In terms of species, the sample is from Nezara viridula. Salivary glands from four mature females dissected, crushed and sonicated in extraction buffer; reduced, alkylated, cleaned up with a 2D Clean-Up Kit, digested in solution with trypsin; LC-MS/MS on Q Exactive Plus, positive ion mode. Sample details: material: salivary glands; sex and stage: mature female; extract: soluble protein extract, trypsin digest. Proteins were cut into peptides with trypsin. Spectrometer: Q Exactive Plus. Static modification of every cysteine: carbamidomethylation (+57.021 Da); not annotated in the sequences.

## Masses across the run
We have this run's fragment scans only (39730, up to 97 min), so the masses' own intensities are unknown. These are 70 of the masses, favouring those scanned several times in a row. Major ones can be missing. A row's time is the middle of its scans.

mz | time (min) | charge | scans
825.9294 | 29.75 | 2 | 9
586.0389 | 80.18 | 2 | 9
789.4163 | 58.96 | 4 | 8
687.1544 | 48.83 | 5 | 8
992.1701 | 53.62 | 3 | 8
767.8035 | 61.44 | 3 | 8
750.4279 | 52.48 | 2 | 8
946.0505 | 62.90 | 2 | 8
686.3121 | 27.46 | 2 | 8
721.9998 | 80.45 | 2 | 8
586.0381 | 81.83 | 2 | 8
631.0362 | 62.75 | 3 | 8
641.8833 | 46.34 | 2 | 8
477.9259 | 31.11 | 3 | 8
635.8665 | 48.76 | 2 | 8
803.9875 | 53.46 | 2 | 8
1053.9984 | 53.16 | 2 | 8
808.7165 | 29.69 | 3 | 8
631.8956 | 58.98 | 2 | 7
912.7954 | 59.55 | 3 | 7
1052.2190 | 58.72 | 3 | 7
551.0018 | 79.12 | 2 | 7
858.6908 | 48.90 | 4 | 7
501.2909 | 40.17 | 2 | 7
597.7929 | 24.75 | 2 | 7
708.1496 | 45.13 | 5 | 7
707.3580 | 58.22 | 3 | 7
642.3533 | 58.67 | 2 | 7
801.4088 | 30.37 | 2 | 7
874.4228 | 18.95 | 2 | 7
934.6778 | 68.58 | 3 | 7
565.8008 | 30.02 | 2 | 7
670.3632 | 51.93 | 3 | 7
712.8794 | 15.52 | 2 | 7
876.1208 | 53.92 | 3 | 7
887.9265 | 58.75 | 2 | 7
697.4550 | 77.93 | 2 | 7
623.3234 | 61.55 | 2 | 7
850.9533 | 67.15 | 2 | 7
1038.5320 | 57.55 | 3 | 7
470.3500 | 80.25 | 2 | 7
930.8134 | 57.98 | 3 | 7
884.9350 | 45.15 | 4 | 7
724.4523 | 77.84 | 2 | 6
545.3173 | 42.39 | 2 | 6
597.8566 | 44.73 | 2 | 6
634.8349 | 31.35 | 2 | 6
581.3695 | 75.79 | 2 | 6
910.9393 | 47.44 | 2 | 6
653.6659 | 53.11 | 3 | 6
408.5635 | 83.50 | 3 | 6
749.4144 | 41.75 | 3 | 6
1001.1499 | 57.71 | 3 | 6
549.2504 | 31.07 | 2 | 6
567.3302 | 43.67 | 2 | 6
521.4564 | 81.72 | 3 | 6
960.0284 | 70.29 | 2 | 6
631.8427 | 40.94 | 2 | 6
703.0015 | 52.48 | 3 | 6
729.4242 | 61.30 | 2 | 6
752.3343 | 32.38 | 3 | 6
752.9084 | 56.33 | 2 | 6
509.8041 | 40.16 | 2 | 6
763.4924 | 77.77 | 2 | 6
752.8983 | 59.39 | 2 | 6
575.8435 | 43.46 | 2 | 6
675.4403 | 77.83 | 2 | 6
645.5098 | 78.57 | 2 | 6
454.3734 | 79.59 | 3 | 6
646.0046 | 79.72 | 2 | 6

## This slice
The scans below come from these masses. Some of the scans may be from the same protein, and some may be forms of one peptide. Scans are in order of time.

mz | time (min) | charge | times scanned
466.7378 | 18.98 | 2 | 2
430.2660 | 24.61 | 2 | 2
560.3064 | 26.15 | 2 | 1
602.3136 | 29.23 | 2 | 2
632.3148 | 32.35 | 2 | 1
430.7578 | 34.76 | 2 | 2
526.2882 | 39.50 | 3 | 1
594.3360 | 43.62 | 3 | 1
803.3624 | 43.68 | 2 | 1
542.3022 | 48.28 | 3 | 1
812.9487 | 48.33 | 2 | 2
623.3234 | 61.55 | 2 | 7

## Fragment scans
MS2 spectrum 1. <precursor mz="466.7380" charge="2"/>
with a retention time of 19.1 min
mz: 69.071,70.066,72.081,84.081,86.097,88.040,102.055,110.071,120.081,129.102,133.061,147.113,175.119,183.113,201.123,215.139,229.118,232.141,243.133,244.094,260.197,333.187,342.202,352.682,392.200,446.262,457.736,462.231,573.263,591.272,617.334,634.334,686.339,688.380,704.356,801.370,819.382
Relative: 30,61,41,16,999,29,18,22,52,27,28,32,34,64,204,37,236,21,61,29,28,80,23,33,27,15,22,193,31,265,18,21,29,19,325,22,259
Leading candidate: IDLEETGR
Conf.: near certain, 99%
Protein: ATP synthase subunit alpha (NEZAVI_LOCUS3566, A0A9P0H3J9)
Peak assignments: 175.119 y1, 232.141 y2, 333.187 y3, 462.231 y4, 591.272 y5, 704.356 y6, 352.682 y6(2+), 819.382 y7, 229.118 b2, 342.202 b3, 573.263 y5-H2O, 686.339 y6-H2O, 801.370 y7-H2O, 201.123 a2, 457.736 prec-H2O(2+), 215.139 int. LE-CO, 243.133 int. LE, 86.097 imm. L/I, 88.040 imm. D, 102.055 imm. E

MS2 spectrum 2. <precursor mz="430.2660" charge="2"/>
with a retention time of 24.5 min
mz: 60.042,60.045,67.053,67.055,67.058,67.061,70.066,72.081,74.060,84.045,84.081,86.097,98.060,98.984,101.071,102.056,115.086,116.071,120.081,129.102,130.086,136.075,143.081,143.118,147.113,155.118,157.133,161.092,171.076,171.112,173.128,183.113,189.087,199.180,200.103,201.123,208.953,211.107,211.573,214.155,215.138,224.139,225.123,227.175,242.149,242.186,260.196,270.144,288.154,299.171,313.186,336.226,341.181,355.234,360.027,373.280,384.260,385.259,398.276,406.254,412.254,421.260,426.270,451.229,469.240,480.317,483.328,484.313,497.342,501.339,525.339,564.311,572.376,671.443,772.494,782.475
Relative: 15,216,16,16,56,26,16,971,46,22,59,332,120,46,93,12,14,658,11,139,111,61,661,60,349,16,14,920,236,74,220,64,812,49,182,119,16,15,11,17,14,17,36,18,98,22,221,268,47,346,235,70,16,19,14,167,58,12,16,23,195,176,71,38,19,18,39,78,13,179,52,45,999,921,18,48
Leading candidate: STVAQILK
Conf.: near certain, 99%
Protein: ATP synthase subunit alpha (NEZAVI_LOCUS3566, A0A9P0H3J9)
Peak assignments: 147.113 y1, 260.196 y2, 373.280 y3, 501.339 y4, 572.376 y5, 671.443 y6, 336.226 y6(2+), 772.494 y7, 189.087 b2, 288.154 b3, 129.102 y1-H2O, 130.086 y1-NH3, 242.186 y2-H2O, 483.328 y4-H2O, 484.313 y4-NH3, 171.076 b2-H2O, 270.144 b3-H2O, 341.181 b4-H2O, 469.240 b5-H2O, 60.045 a1, 161.092 a2, 421.260 prec-H2O(2+), 143.118 int. VA-CO, 171.112 int. VA, 173.128 int. TV-CO, 183.113 int. TV-H2O, 199.180 int. IL-CO, 200.103 int. AQ, 201.123 int. TV, 214.155 int. QI-CO, 227.175 int. IL, 242.149 int. QI, 299.171 int. VAQ, 313.186 int. AQI, 355.234 int. QIL, 412.254 int. VAQI, 426.270 int. AQIL, 72.081 imm. V, 74.060 imm. T, 84.045 imm. Q-NH3, 84.081 imm. K-NH3, 86.097 imm. L/I, 101.071 imm. Q

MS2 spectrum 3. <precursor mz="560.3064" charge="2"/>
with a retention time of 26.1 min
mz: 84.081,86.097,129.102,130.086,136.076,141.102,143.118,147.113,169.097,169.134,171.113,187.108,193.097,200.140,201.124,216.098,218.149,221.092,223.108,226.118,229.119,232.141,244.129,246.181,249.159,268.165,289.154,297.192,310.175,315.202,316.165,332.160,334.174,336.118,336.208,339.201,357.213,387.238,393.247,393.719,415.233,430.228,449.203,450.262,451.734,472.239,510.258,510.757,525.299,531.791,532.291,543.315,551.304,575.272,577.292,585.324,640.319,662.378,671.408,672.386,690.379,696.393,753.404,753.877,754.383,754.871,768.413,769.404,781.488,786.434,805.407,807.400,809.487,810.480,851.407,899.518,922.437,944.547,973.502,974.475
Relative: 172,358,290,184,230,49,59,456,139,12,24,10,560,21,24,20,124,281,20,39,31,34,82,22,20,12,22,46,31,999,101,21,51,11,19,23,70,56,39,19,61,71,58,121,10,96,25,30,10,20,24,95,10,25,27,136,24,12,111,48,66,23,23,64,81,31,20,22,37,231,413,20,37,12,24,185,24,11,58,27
Leading candidate: GYLDKLDPAK
Conf.: near certain, 99%
Protein: ATP synthase subunit alpha (NEZAVI_LOCUS3566, A0A9P0H3J9)
Peak assignments: 147.113 y1, 218.149 y2, 315.202 y3, 430.228 y4, 543.315 y5, 671.408 y6, 336.208 y6(2+), 786.434 y7, 393.719 y7(2+), 899.518 y8, 450.262 y8(2+), 531.791 y9(2+), 221.092 b2, 334.174 b3, 449.203 b4, 577.292 b5, 289.154 b5(2+), 690.379 b6, 805.407 b7, 451.734 b8(2+), 973.502 b9, 129.102 y1-H2O, 130.086 y1-NH3, 200.140 y2-H2O, 201.124 y2-NH3, 297.192 y3-H2O, 525.299 y5-H2O, 769.404 y7-NH3, 316.165 b3-H2O, 193.097 a2, 551.304 prec-H2O(2+), 141.102 int. PA-CO, 169.097 int. PA, 229.119 int. LD, 244.129 int. DK, 357.213 int. LDK, 472.239 int. DKLD, 84.081 imm. K-NH3, 86.097 imm. L/I, 136.076 imm. Y, 532.291 y9(2+) isotope

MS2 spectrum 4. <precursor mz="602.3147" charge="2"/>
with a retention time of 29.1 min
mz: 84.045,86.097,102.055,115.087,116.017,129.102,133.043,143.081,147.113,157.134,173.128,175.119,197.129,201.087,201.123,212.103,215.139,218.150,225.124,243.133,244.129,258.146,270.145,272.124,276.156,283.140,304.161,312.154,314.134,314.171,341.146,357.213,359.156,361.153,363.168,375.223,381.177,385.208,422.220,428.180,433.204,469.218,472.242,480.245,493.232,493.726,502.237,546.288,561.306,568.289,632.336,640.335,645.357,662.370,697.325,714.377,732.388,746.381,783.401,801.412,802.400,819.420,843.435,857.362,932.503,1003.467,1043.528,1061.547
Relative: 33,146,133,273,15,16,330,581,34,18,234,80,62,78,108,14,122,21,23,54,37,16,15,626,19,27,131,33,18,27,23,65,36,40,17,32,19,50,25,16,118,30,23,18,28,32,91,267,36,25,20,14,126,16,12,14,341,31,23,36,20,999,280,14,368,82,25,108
Leading candidate: AAEISSVLEER
Conf.: near certain, 99%
Protein: ATP synthase subunit alpha (NEZAVI_LOCUS3566, A0A9P0H3J9)
Peak assignments: 175.119 y1, 304.161 y2, 433.204 y3, 546.288 y4, 645.357 y5, 732.388 y6, 819.420 y7, 932.503 y8, 1061.547 y9, 143.081 b2, 272.124 b3, 385.208 b4, 472.242 b5, 714.377 y6-H2O, 801.412 y7-H2O, 802.400 y7-NH3, 1043.528 y9-H2O, 640.335 b7-H2O, 115.087 a2, 244.129 a3, 357.213 a4, 201.087 int. AE, 215.139 int. EI-CO, 225.124 int. EI-H2O, 243.133 int. EI, 314.171 int. AEI, 84.045 imm. E-H2O, 86.097 imm. L/I, 102.055 imm. E
Probably mixed in: SLCPNAWVEK, charge 2, m/z 602.29; its peaks: 147.113 y1, 201.123 b2, 276.156 y2, 361.153 b3, 375.223 y3, 561.306 y4, 632.336 y5, 746.381 y6, 843.435 y7, 1003.467 y8

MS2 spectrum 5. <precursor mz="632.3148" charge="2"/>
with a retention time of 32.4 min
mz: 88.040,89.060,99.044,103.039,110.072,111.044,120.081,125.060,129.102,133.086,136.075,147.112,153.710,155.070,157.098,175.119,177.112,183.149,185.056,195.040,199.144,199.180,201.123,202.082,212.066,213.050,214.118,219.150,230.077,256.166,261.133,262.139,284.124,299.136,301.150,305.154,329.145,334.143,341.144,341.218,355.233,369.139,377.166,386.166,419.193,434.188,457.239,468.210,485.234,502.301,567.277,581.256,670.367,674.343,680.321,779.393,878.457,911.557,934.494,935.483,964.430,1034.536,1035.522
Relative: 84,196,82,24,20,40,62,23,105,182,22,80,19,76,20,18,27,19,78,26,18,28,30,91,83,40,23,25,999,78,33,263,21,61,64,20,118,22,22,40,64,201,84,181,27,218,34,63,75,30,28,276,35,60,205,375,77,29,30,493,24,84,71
Leading candidate: DNVGVVVFGN[Deamidated]DK
Conf.: near certain, 99%
Protein: ATP synthase subunit alpha (NEZAVI_LOCUS3566, A0A9P0H3J9)
Peak assignments: 147.112 y1, 262.139 y2, 377.166 y3, 434.188 y4, 581.256 y5, 680.321 y6, 779.393 y7, 878.457 y8, 935.483 y9, 230.077 b2, 329.145 b3, 386.166 b4, 485.234 b5, 129.102 y1-H2O, 212.066 b2-H2O, 213.050 b2-NH3, 369.139 b4-NH3, 468.210 b5-NH3, 567.277 b6-NH3, 88.040 a1, 202.082 a2, 301.150 a3, 457.239 a5, 157.098 int. VG, 199.144 int. VV, 214.118 int. NV, 256.166 int. VGV, 355.233 int. VGVV, 419.193 int. VFGN[Deamidated], 120.081 imm. F

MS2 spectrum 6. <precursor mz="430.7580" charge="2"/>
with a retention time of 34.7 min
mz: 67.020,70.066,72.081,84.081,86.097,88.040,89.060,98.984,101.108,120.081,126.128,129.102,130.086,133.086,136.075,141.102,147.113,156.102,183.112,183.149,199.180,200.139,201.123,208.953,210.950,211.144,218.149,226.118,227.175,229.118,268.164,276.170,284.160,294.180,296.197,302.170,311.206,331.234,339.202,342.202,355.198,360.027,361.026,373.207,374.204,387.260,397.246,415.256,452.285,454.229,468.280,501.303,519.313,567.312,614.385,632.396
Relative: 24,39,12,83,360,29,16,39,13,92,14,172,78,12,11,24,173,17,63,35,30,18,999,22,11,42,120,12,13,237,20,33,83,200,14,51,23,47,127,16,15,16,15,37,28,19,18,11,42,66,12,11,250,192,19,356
Leading candidate: DLLSTIAK
Conf.: near certain, 99%
Protein: ATP synthase subunit alpha (NEZAVI_LOCUS3566, A0A9P0H3J9)
Peak assignments: 147.113 y1, 218.149 y2, 331.234 y3, 519.313 y5, 632.396 y6, 229.118 b2, 342.202 b3, 129.102 y1-H2O, 130.086 y1-NH3, 200.139 y2-H2O, 415.256 y4-NH3, 501.303 y5-H2O, 614.385 y6-H2O, 88.040 a1, 201.123 a2, 199.180 int. LL-CO, 227.175 int. LL, 284.160 int. LST-H2O, 302.170 int. LST, 373.207 int. STIA, 84.081 imm. K-NH3, 86.097 imm. L/I, 101.108 imm. K

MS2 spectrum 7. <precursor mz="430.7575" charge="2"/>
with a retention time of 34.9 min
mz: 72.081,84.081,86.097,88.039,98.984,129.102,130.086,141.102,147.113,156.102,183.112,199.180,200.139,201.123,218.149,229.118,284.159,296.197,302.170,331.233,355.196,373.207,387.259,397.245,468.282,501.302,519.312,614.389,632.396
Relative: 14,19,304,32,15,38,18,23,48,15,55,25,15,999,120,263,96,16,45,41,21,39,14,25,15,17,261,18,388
The same precursor as scan 6 and at about the same time. The peaks in common include scan 6's b2, y1, y2, y3, y5 and y6.
Leading candidate: DLLSTIAK
Conf.: near certain, 99%
Protein: ATP synthase subunit alpha (NEZAVI_LOCUS3566, A0A9P0H3J9)
Peak assignments: 147.113 y1, 218.149 y2, 331.233 y3, 519.312 y5, 632.396 y6, 229.118 b2, 129.102 y1-H2O, 130.086 y1-NH3, 200.139 y2-H2O, 501.302 y5-H2O, 614.389 y6-H2O, 88.039 a1, 201.123 a2, 284.159 int. LST-H2O, 302.170 int. LST, 373.207 int. STIA, 84.081 imm. K-NH3, 86.097 imm. L/I

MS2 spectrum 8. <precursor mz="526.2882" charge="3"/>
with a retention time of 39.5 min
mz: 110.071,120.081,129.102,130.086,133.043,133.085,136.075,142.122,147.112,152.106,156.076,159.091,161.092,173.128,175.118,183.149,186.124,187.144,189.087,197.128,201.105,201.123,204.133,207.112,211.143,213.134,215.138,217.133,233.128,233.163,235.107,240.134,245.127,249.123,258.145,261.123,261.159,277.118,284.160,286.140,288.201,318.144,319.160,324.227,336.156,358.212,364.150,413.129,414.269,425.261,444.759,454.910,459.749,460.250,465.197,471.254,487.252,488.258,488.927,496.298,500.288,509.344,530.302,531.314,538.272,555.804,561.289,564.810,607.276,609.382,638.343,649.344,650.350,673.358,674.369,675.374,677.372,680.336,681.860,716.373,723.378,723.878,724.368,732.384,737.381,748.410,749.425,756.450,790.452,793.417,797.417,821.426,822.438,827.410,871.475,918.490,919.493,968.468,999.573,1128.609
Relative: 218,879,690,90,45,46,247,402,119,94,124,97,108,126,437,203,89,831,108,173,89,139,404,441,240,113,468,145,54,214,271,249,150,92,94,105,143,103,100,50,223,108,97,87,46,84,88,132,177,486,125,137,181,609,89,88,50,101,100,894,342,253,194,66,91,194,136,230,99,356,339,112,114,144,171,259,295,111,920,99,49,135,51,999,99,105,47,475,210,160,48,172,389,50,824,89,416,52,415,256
Leading candidate: ITSFEKDFLAHIR
Conf.: near certain, 99%
Protein: ATP synthase subunit alpha (NEZAVI_LOCUS3566, A0A9P0H3J9)
Peak assignments: 175.118 y1, 288.201 y2, 425.261 y3, 213.134 y3(2+), 496.298 y4, 609.382 y5, 756.450 y6, 871.475 y7, 999.573 y8, 500.288 y8(2+), 1128.609 y9, 564.810 y9(2+), 638.343 y10(2+), 681.860 y11(2+), 454.910 y11(3+), 732.384 y12(2+), 215.138 b2, 968.468 b8, 555.804 y9-H2O(2+), 723.378 y12-H2O(2+), 197.128 b2-H2O, 284.160 b3-H2O, 187.144 a2, 161.092 int. TS-CO, 189.087 int. TS, 207.112 int. SF-CO, 233.163 int. FL-CO, 235.107 int. SF, 240.134 int. EK-H2O, 249.123 int. FE-CO, 258.145 int. EK, 261.159 int. FL, 277.118 int. FE, 318.144 int. TSF-H2O, 336.156 int. TSF, 364.150 int. SFE, 465.197 int. TSFE, 110.071 imm. H, 120.081 imm. F

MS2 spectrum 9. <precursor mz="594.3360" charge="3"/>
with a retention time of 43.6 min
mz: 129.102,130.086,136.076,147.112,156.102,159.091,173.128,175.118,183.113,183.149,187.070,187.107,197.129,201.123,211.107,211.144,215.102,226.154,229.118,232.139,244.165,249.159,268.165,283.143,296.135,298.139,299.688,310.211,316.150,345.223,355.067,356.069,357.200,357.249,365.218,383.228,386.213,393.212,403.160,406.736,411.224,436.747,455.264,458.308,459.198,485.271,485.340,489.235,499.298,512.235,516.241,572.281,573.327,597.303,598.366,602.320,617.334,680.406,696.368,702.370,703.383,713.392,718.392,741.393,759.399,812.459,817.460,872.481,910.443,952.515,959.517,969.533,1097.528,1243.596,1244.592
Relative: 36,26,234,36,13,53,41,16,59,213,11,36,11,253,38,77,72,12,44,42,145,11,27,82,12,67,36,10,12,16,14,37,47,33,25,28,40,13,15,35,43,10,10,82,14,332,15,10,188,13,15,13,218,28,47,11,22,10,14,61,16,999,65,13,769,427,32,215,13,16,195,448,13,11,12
Leading candidate: RTGAIVDVPIGEDLLGR
Conf.: near certain, 99%
Protein: ATP synthase subunit alpha (NEZAVI_LOCUS3566, A0A9P0H3J9)
Peak assignments: 175.118 y1, 232.139 y2, 345.223 y3, 458.308 y4, 702.370 y6, 759.399 y7, 872.481 y8, 436.747 y8(2+), 969.533 y9, 485.271 y9(2+), 386.213 b4, 499.298 b5, 598.366 b6, 299.688 b6(2+), 713.392 b7, 357.200 b7(2+), 812.459 b8, 406.736 b8(2+), 455.264 b9(2+), 741.393 y7-H2O, 952.515 y9-NH3, 696.368 b7-NH3, 183.149 int. PI-CO, 187.070 int. GE, 187.107 int. VD-CO, 197.129 int. VP, 211.144 int. PI, 215.102 int. VD, 268.165 int. PIG, 310.211 int. VPI, 411.224 int. VDVP, 512.235 int. PIGED
Probably mixed in: EVSLWSELPK, charge 2, m/z 594.32; its peaks: 147.112 y1, 229.118 b2, 244.165 y2, 316.150 b3, 357.249 y3, 573.327 y5, 959.517 y8

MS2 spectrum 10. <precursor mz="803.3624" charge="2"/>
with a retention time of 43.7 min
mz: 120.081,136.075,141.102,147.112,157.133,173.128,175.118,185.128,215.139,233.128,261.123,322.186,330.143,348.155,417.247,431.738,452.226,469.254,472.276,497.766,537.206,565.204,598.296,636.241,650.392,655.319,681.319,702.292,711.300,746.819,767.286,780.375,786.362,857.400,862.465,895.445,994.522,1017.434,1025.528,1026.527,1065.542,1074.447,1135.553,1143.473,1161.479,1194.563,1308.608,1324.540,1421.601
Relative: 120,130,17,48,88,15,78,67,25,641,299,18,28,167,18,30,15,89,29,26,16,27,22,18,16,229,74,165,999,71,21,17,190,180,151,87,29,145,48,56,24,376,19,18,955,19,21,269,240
Leading candidate: LAPYSGCAMGEFFR
Conf.: near certain, 99%
Protein: ATP synthase subunit alpha (NEZAVI_LOCUS3566, A0A9P0H3J9)
Peak assignments: 175.118 y1, 322.186 y2, 469.254 y3, 598.296 y4, 655.319 y5, 786.362 y6, 857.400 y7, 1017.434 y8, 1074.447 y9, 1161.479 y10, 1324.540 y11, 1421.601 y12, 711.300 y12(2+), 746.819 y13(2+), 185.128 b2, 452.226 y3-NH3, 1143.473 y10-H2O, 702.292 y12-H2O(2+), 157.133 a2, 233.128 int. PY-CO, 261.123 int. PY, 330.143 int. PYS-H2O, 348.155 int. PYS, 565.204 int. PYSGC, 636.241 int. PYSGCA, 120.081 imm. F, 136.075 imm. Y

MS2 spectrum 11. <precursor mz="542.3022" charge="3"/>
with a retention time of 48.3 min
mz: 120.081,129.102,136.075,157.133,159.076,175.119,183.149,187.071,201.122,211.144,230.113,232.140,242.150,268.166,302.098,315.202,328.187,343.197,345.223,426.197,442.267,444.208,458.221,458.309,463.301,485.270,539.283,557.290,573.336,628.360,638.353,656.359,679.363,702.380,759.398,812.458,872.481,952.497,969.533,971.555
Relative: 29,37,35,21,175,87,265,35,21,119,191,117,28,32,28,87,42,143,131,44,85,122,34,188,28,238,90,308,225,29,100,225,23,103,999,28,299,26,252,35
Relative to scan 9, this peptide measures about 156.10 Da lighter. Shared peaks include that scan's y2, y3, y4, y6, y7, y8, y9 and y9(2+). Moved by the same mass: that scan's b4 to 230.113 (b3 here), b5 to 343.197 (b4 here), b6 to 442.267 (b5 here), b7 to 557.290 (b6 here), b8 to 656.359 (b7 here).
Leading candidate: TGAIVDVPIGEDLLGR
Conf.: near certain, 99%
Protein: ATP synthase subunit alpha (NEZAVI_LOCUS3566, A0A9P0H3J9)
Peak assignments: 175.119 y1, 232.140 y2, 345.223 y3, 458.309 y4, 573.336 y5, 702.380 y6, 759.398 y7, 872.481 y8, 969.533 y9, 485.270 y9(2+), 159.076 b2, 230.113 b3, 343.197 b4, 442.267 b5, 557.290 b6, 656.359 b7, 539.283 b6-H2O, 638.353 b7-H2O, 315.202 a4, 183.149 int. PI-CO, 187.071 int. GE, 211.144 int. PI, 242.150 int. GAI, 268.166 int. PIG, 302.098 int. GED, 328.187 int. IVD

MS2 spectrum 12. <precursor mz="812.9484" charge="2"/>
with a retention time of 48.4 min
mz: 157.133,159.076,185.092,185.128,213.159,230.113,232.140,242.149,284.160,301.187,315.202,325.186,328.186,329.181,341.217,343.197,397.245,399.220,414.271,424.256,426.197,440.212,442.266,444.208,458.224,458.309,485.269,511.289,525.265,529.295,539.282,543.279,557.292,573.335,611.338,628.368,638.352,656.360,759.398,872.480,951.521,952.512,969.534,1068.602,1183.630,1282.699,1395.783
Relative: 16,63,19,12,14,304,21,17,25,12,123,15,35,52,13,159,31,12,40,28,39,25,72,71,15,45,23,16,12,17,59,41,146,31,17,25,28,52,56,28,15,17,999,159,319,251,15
Same neutral mass as scan 11, in a different charge state and at about the same time. The peaks in common include that scan's b7, y2, y4, y5, y7, y8, y9 and y9(2+).
Leading candidate: TGAIVDVPIGEDLLGR
Conf.: near certain, 99%
Protein: ATP synthase subunit alpha (NEZAVI_LOCUS3566, A0A9P0H3J9)
Peak assignments: 232.140 y2, 458.309 y4, 573.335 y5, 759.398 y7, 872.480 y8, 969.534 y9, 485.269 y9(2+), 1068.602 y10, 1183.630 y11, 1282.699 y12, 1395.783 y13, 159.076 b2, 230.113 b3, 343.197 b4, 442.266 b5, 557.292 b6, 656.360 b7, 951.521 y9-H2O, 952.512 y9-NH3, 325.186 b4-H2O, 424.256 b5-H2O, 539.282 b6-H2O, 638.352 b7-H2O, 315.202 a4, 414.271 a5, 529.295 a6, 628.368 a7, 157.133 int. AI-CO, 185.128 int. AI, 213.159 int. IV, 242.149 int. GAI, 328.186 int. IVD, 341.217 int. GAIV, 399.220 int. AIVD

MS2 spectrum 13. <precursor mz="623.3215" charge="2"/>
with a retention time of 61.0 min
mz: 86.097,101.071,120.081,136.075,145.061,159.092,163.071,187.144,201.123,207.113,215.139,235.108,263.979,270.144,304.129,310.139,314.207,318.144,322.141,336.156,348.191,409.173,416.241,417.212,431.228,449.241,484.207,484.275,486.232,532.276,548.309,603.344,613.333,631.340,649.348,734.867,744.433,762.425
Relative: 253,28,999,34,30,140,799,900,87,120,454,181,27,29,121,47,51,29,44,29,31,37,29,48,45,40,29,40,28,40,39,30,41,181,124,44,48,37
Leading candidate: TIVTSFLSSFSG
Conf.: near certain, 99%
Protein: ATP synthase subunit alpha (NEZAVI_LOCUS3566, A0A9P0H3J9)
Peak assignments: 163.071 y2, 310.139 y3, 484.207 y5, 215.139 b2, 314.207 b3, 649.348 b6, 145.061 y2-H2O, 484.275 b5-H2O, 631.340 b6-H2O, 744.433 b7-H2O, 187.144 a2, 201.123 int. VT, 207.113 int. SF-CO, 235.108 int. SF, 304.129 int. SSF-H2O, 318.144 int. TSF-H2O, 322.141 int. SSF, 336.156 int. TSF, 348.191 int. SFL, 409.173 int. SSFS, 449.241 int. TSFL, 86.097 imm. L/I, 120.081 imm. F

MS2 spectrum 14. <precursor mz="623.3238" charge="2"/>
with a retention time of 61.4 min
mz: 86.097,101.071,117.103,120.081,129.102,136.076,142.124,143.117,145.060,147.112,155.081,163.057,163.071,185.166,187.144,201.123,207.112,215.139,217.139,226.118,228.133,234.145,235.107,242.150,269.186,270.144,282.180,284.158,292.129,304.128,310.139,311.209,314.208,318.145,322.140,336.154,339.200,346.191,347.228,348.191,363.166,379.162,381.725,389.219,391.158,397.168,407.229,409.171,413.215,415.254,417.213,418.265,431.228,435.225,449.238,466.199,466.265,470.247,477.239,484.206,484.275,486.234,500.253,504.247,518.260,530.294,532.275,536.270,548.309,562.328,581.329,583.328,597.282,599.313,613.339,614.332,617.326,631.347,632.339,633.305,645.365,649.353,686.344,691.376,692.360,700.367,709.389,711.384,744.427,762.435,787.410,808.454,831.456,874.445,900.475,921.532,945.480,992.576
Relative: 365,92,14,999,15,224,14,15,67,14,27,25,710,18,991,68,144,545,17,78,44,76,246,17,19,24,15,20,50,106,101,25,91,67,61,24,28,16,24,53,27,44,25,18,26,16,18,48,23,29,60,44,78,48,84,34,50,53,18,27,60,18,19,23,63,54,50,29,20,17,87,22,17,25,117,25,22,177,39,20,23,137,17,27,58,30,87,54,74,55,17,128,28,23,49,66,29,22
Same precursor as scan 13 and at about the same time. Shared peaks include that scan's b2, b3, b6, y2, y3 and y5.
Leading candidate: TIVTSFLSSFSG
Conf.: near certain, 99%
Protein: ATP synthase subunit alpha (NEZAVI_LOCUS3566, A0A9P0H3J9)
Peak assignments: 163.071 y2, 310.139 y3, 397.168 y4, 484.206 y5, 597.282 y6, 215.139 b2, 314.208 b3, 415.254 b4, 649.353 b6, 762.435 b7, 145.060 y2-H2O, 292.129 y3-H2O, 379.162 y4-H2O, 466.199 y5-H2O, 484.275 b5-H2O, 631.347 b6-H2O, 744.427 b7-H2O, 831.456 b8-H2O, 187.144 a2, 201.123 int. VT, 207.112 int. SF-CO, 235.107 int. SF, 304.128 int. SSF-H2O, 318.145 int. TSF-H2O, 322.140 int. SSF, 336.154 int. TSF, 348.191 int. SFL, 409.171 int. SSFS, 435.225 int. VTSF, 449.238 int. TSFL, 86.097 imm. L/I, 120.081 imm. F

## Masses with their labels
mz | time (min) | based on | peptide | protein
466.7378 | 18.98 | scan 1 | IDLEETGR | ATP synthase subunit alpha (A0A9P0H3J9)
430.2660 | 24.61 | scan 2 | STVAQILK | ATP synthase subunit alpha (A0A9P0H3J9)
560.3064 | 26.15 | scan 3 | GYLDKLDPAK | ATP synthase subunit alpha (A0A9P0H3J9)
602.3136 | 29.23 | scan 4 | AAEISSVLEER | ATP synthase subunit alpha (A0A9P0H3J9)
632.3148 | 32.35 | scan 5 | DNVGVVVFGN[Deamidated]DK | ATP synthase subunit alpha (A0A9P0H3J9)
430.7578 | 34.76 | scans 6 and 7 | DLLSTIAK | ATP synthase subunit alpha (A0A9P0H3J9)
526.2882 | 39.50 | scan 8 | ITSFEKDFLAHIR | ATP synthase subunit alpha (A0A9P0H3J9)
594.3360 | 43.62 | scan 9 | RTGAIVDVPIGEDLLGR | ATP synthase subunit alpha (A0A9P0H3J9)
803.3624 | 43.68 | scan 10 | LAPYSGCAMGEFFR | ATP synthase subunit alpha (A0A9P0H3J9)
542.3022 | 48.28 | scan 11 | TGAIVDVPIGEDLLGR | ATP synthase subunit alpha (A0A9P0H3J9)
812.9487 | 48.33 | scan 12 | TGAIVDVPIGEDLLGR | ATP synthase subunit alpha (A0A9P0H3J9)
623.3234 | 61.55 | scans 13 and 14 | TIVTSFLSSFSG | ATP synthase subunit alpha (A0A9P0H3J9)

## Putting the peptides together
- Scans 1, 2, 3, 4, 5, 6, 7, 8, 9, 10, 11, 12, 13 and 14: 11 peptides of ATP synthase subunit alpha (NEZAVI_LOCUS3566, A0A9P0H3J9). These scans cover residues 45-55, 63-70, 109-120, 130-146, 251-258, 285-298, 491-513, 518-525 and 539-550 of its 550 residues.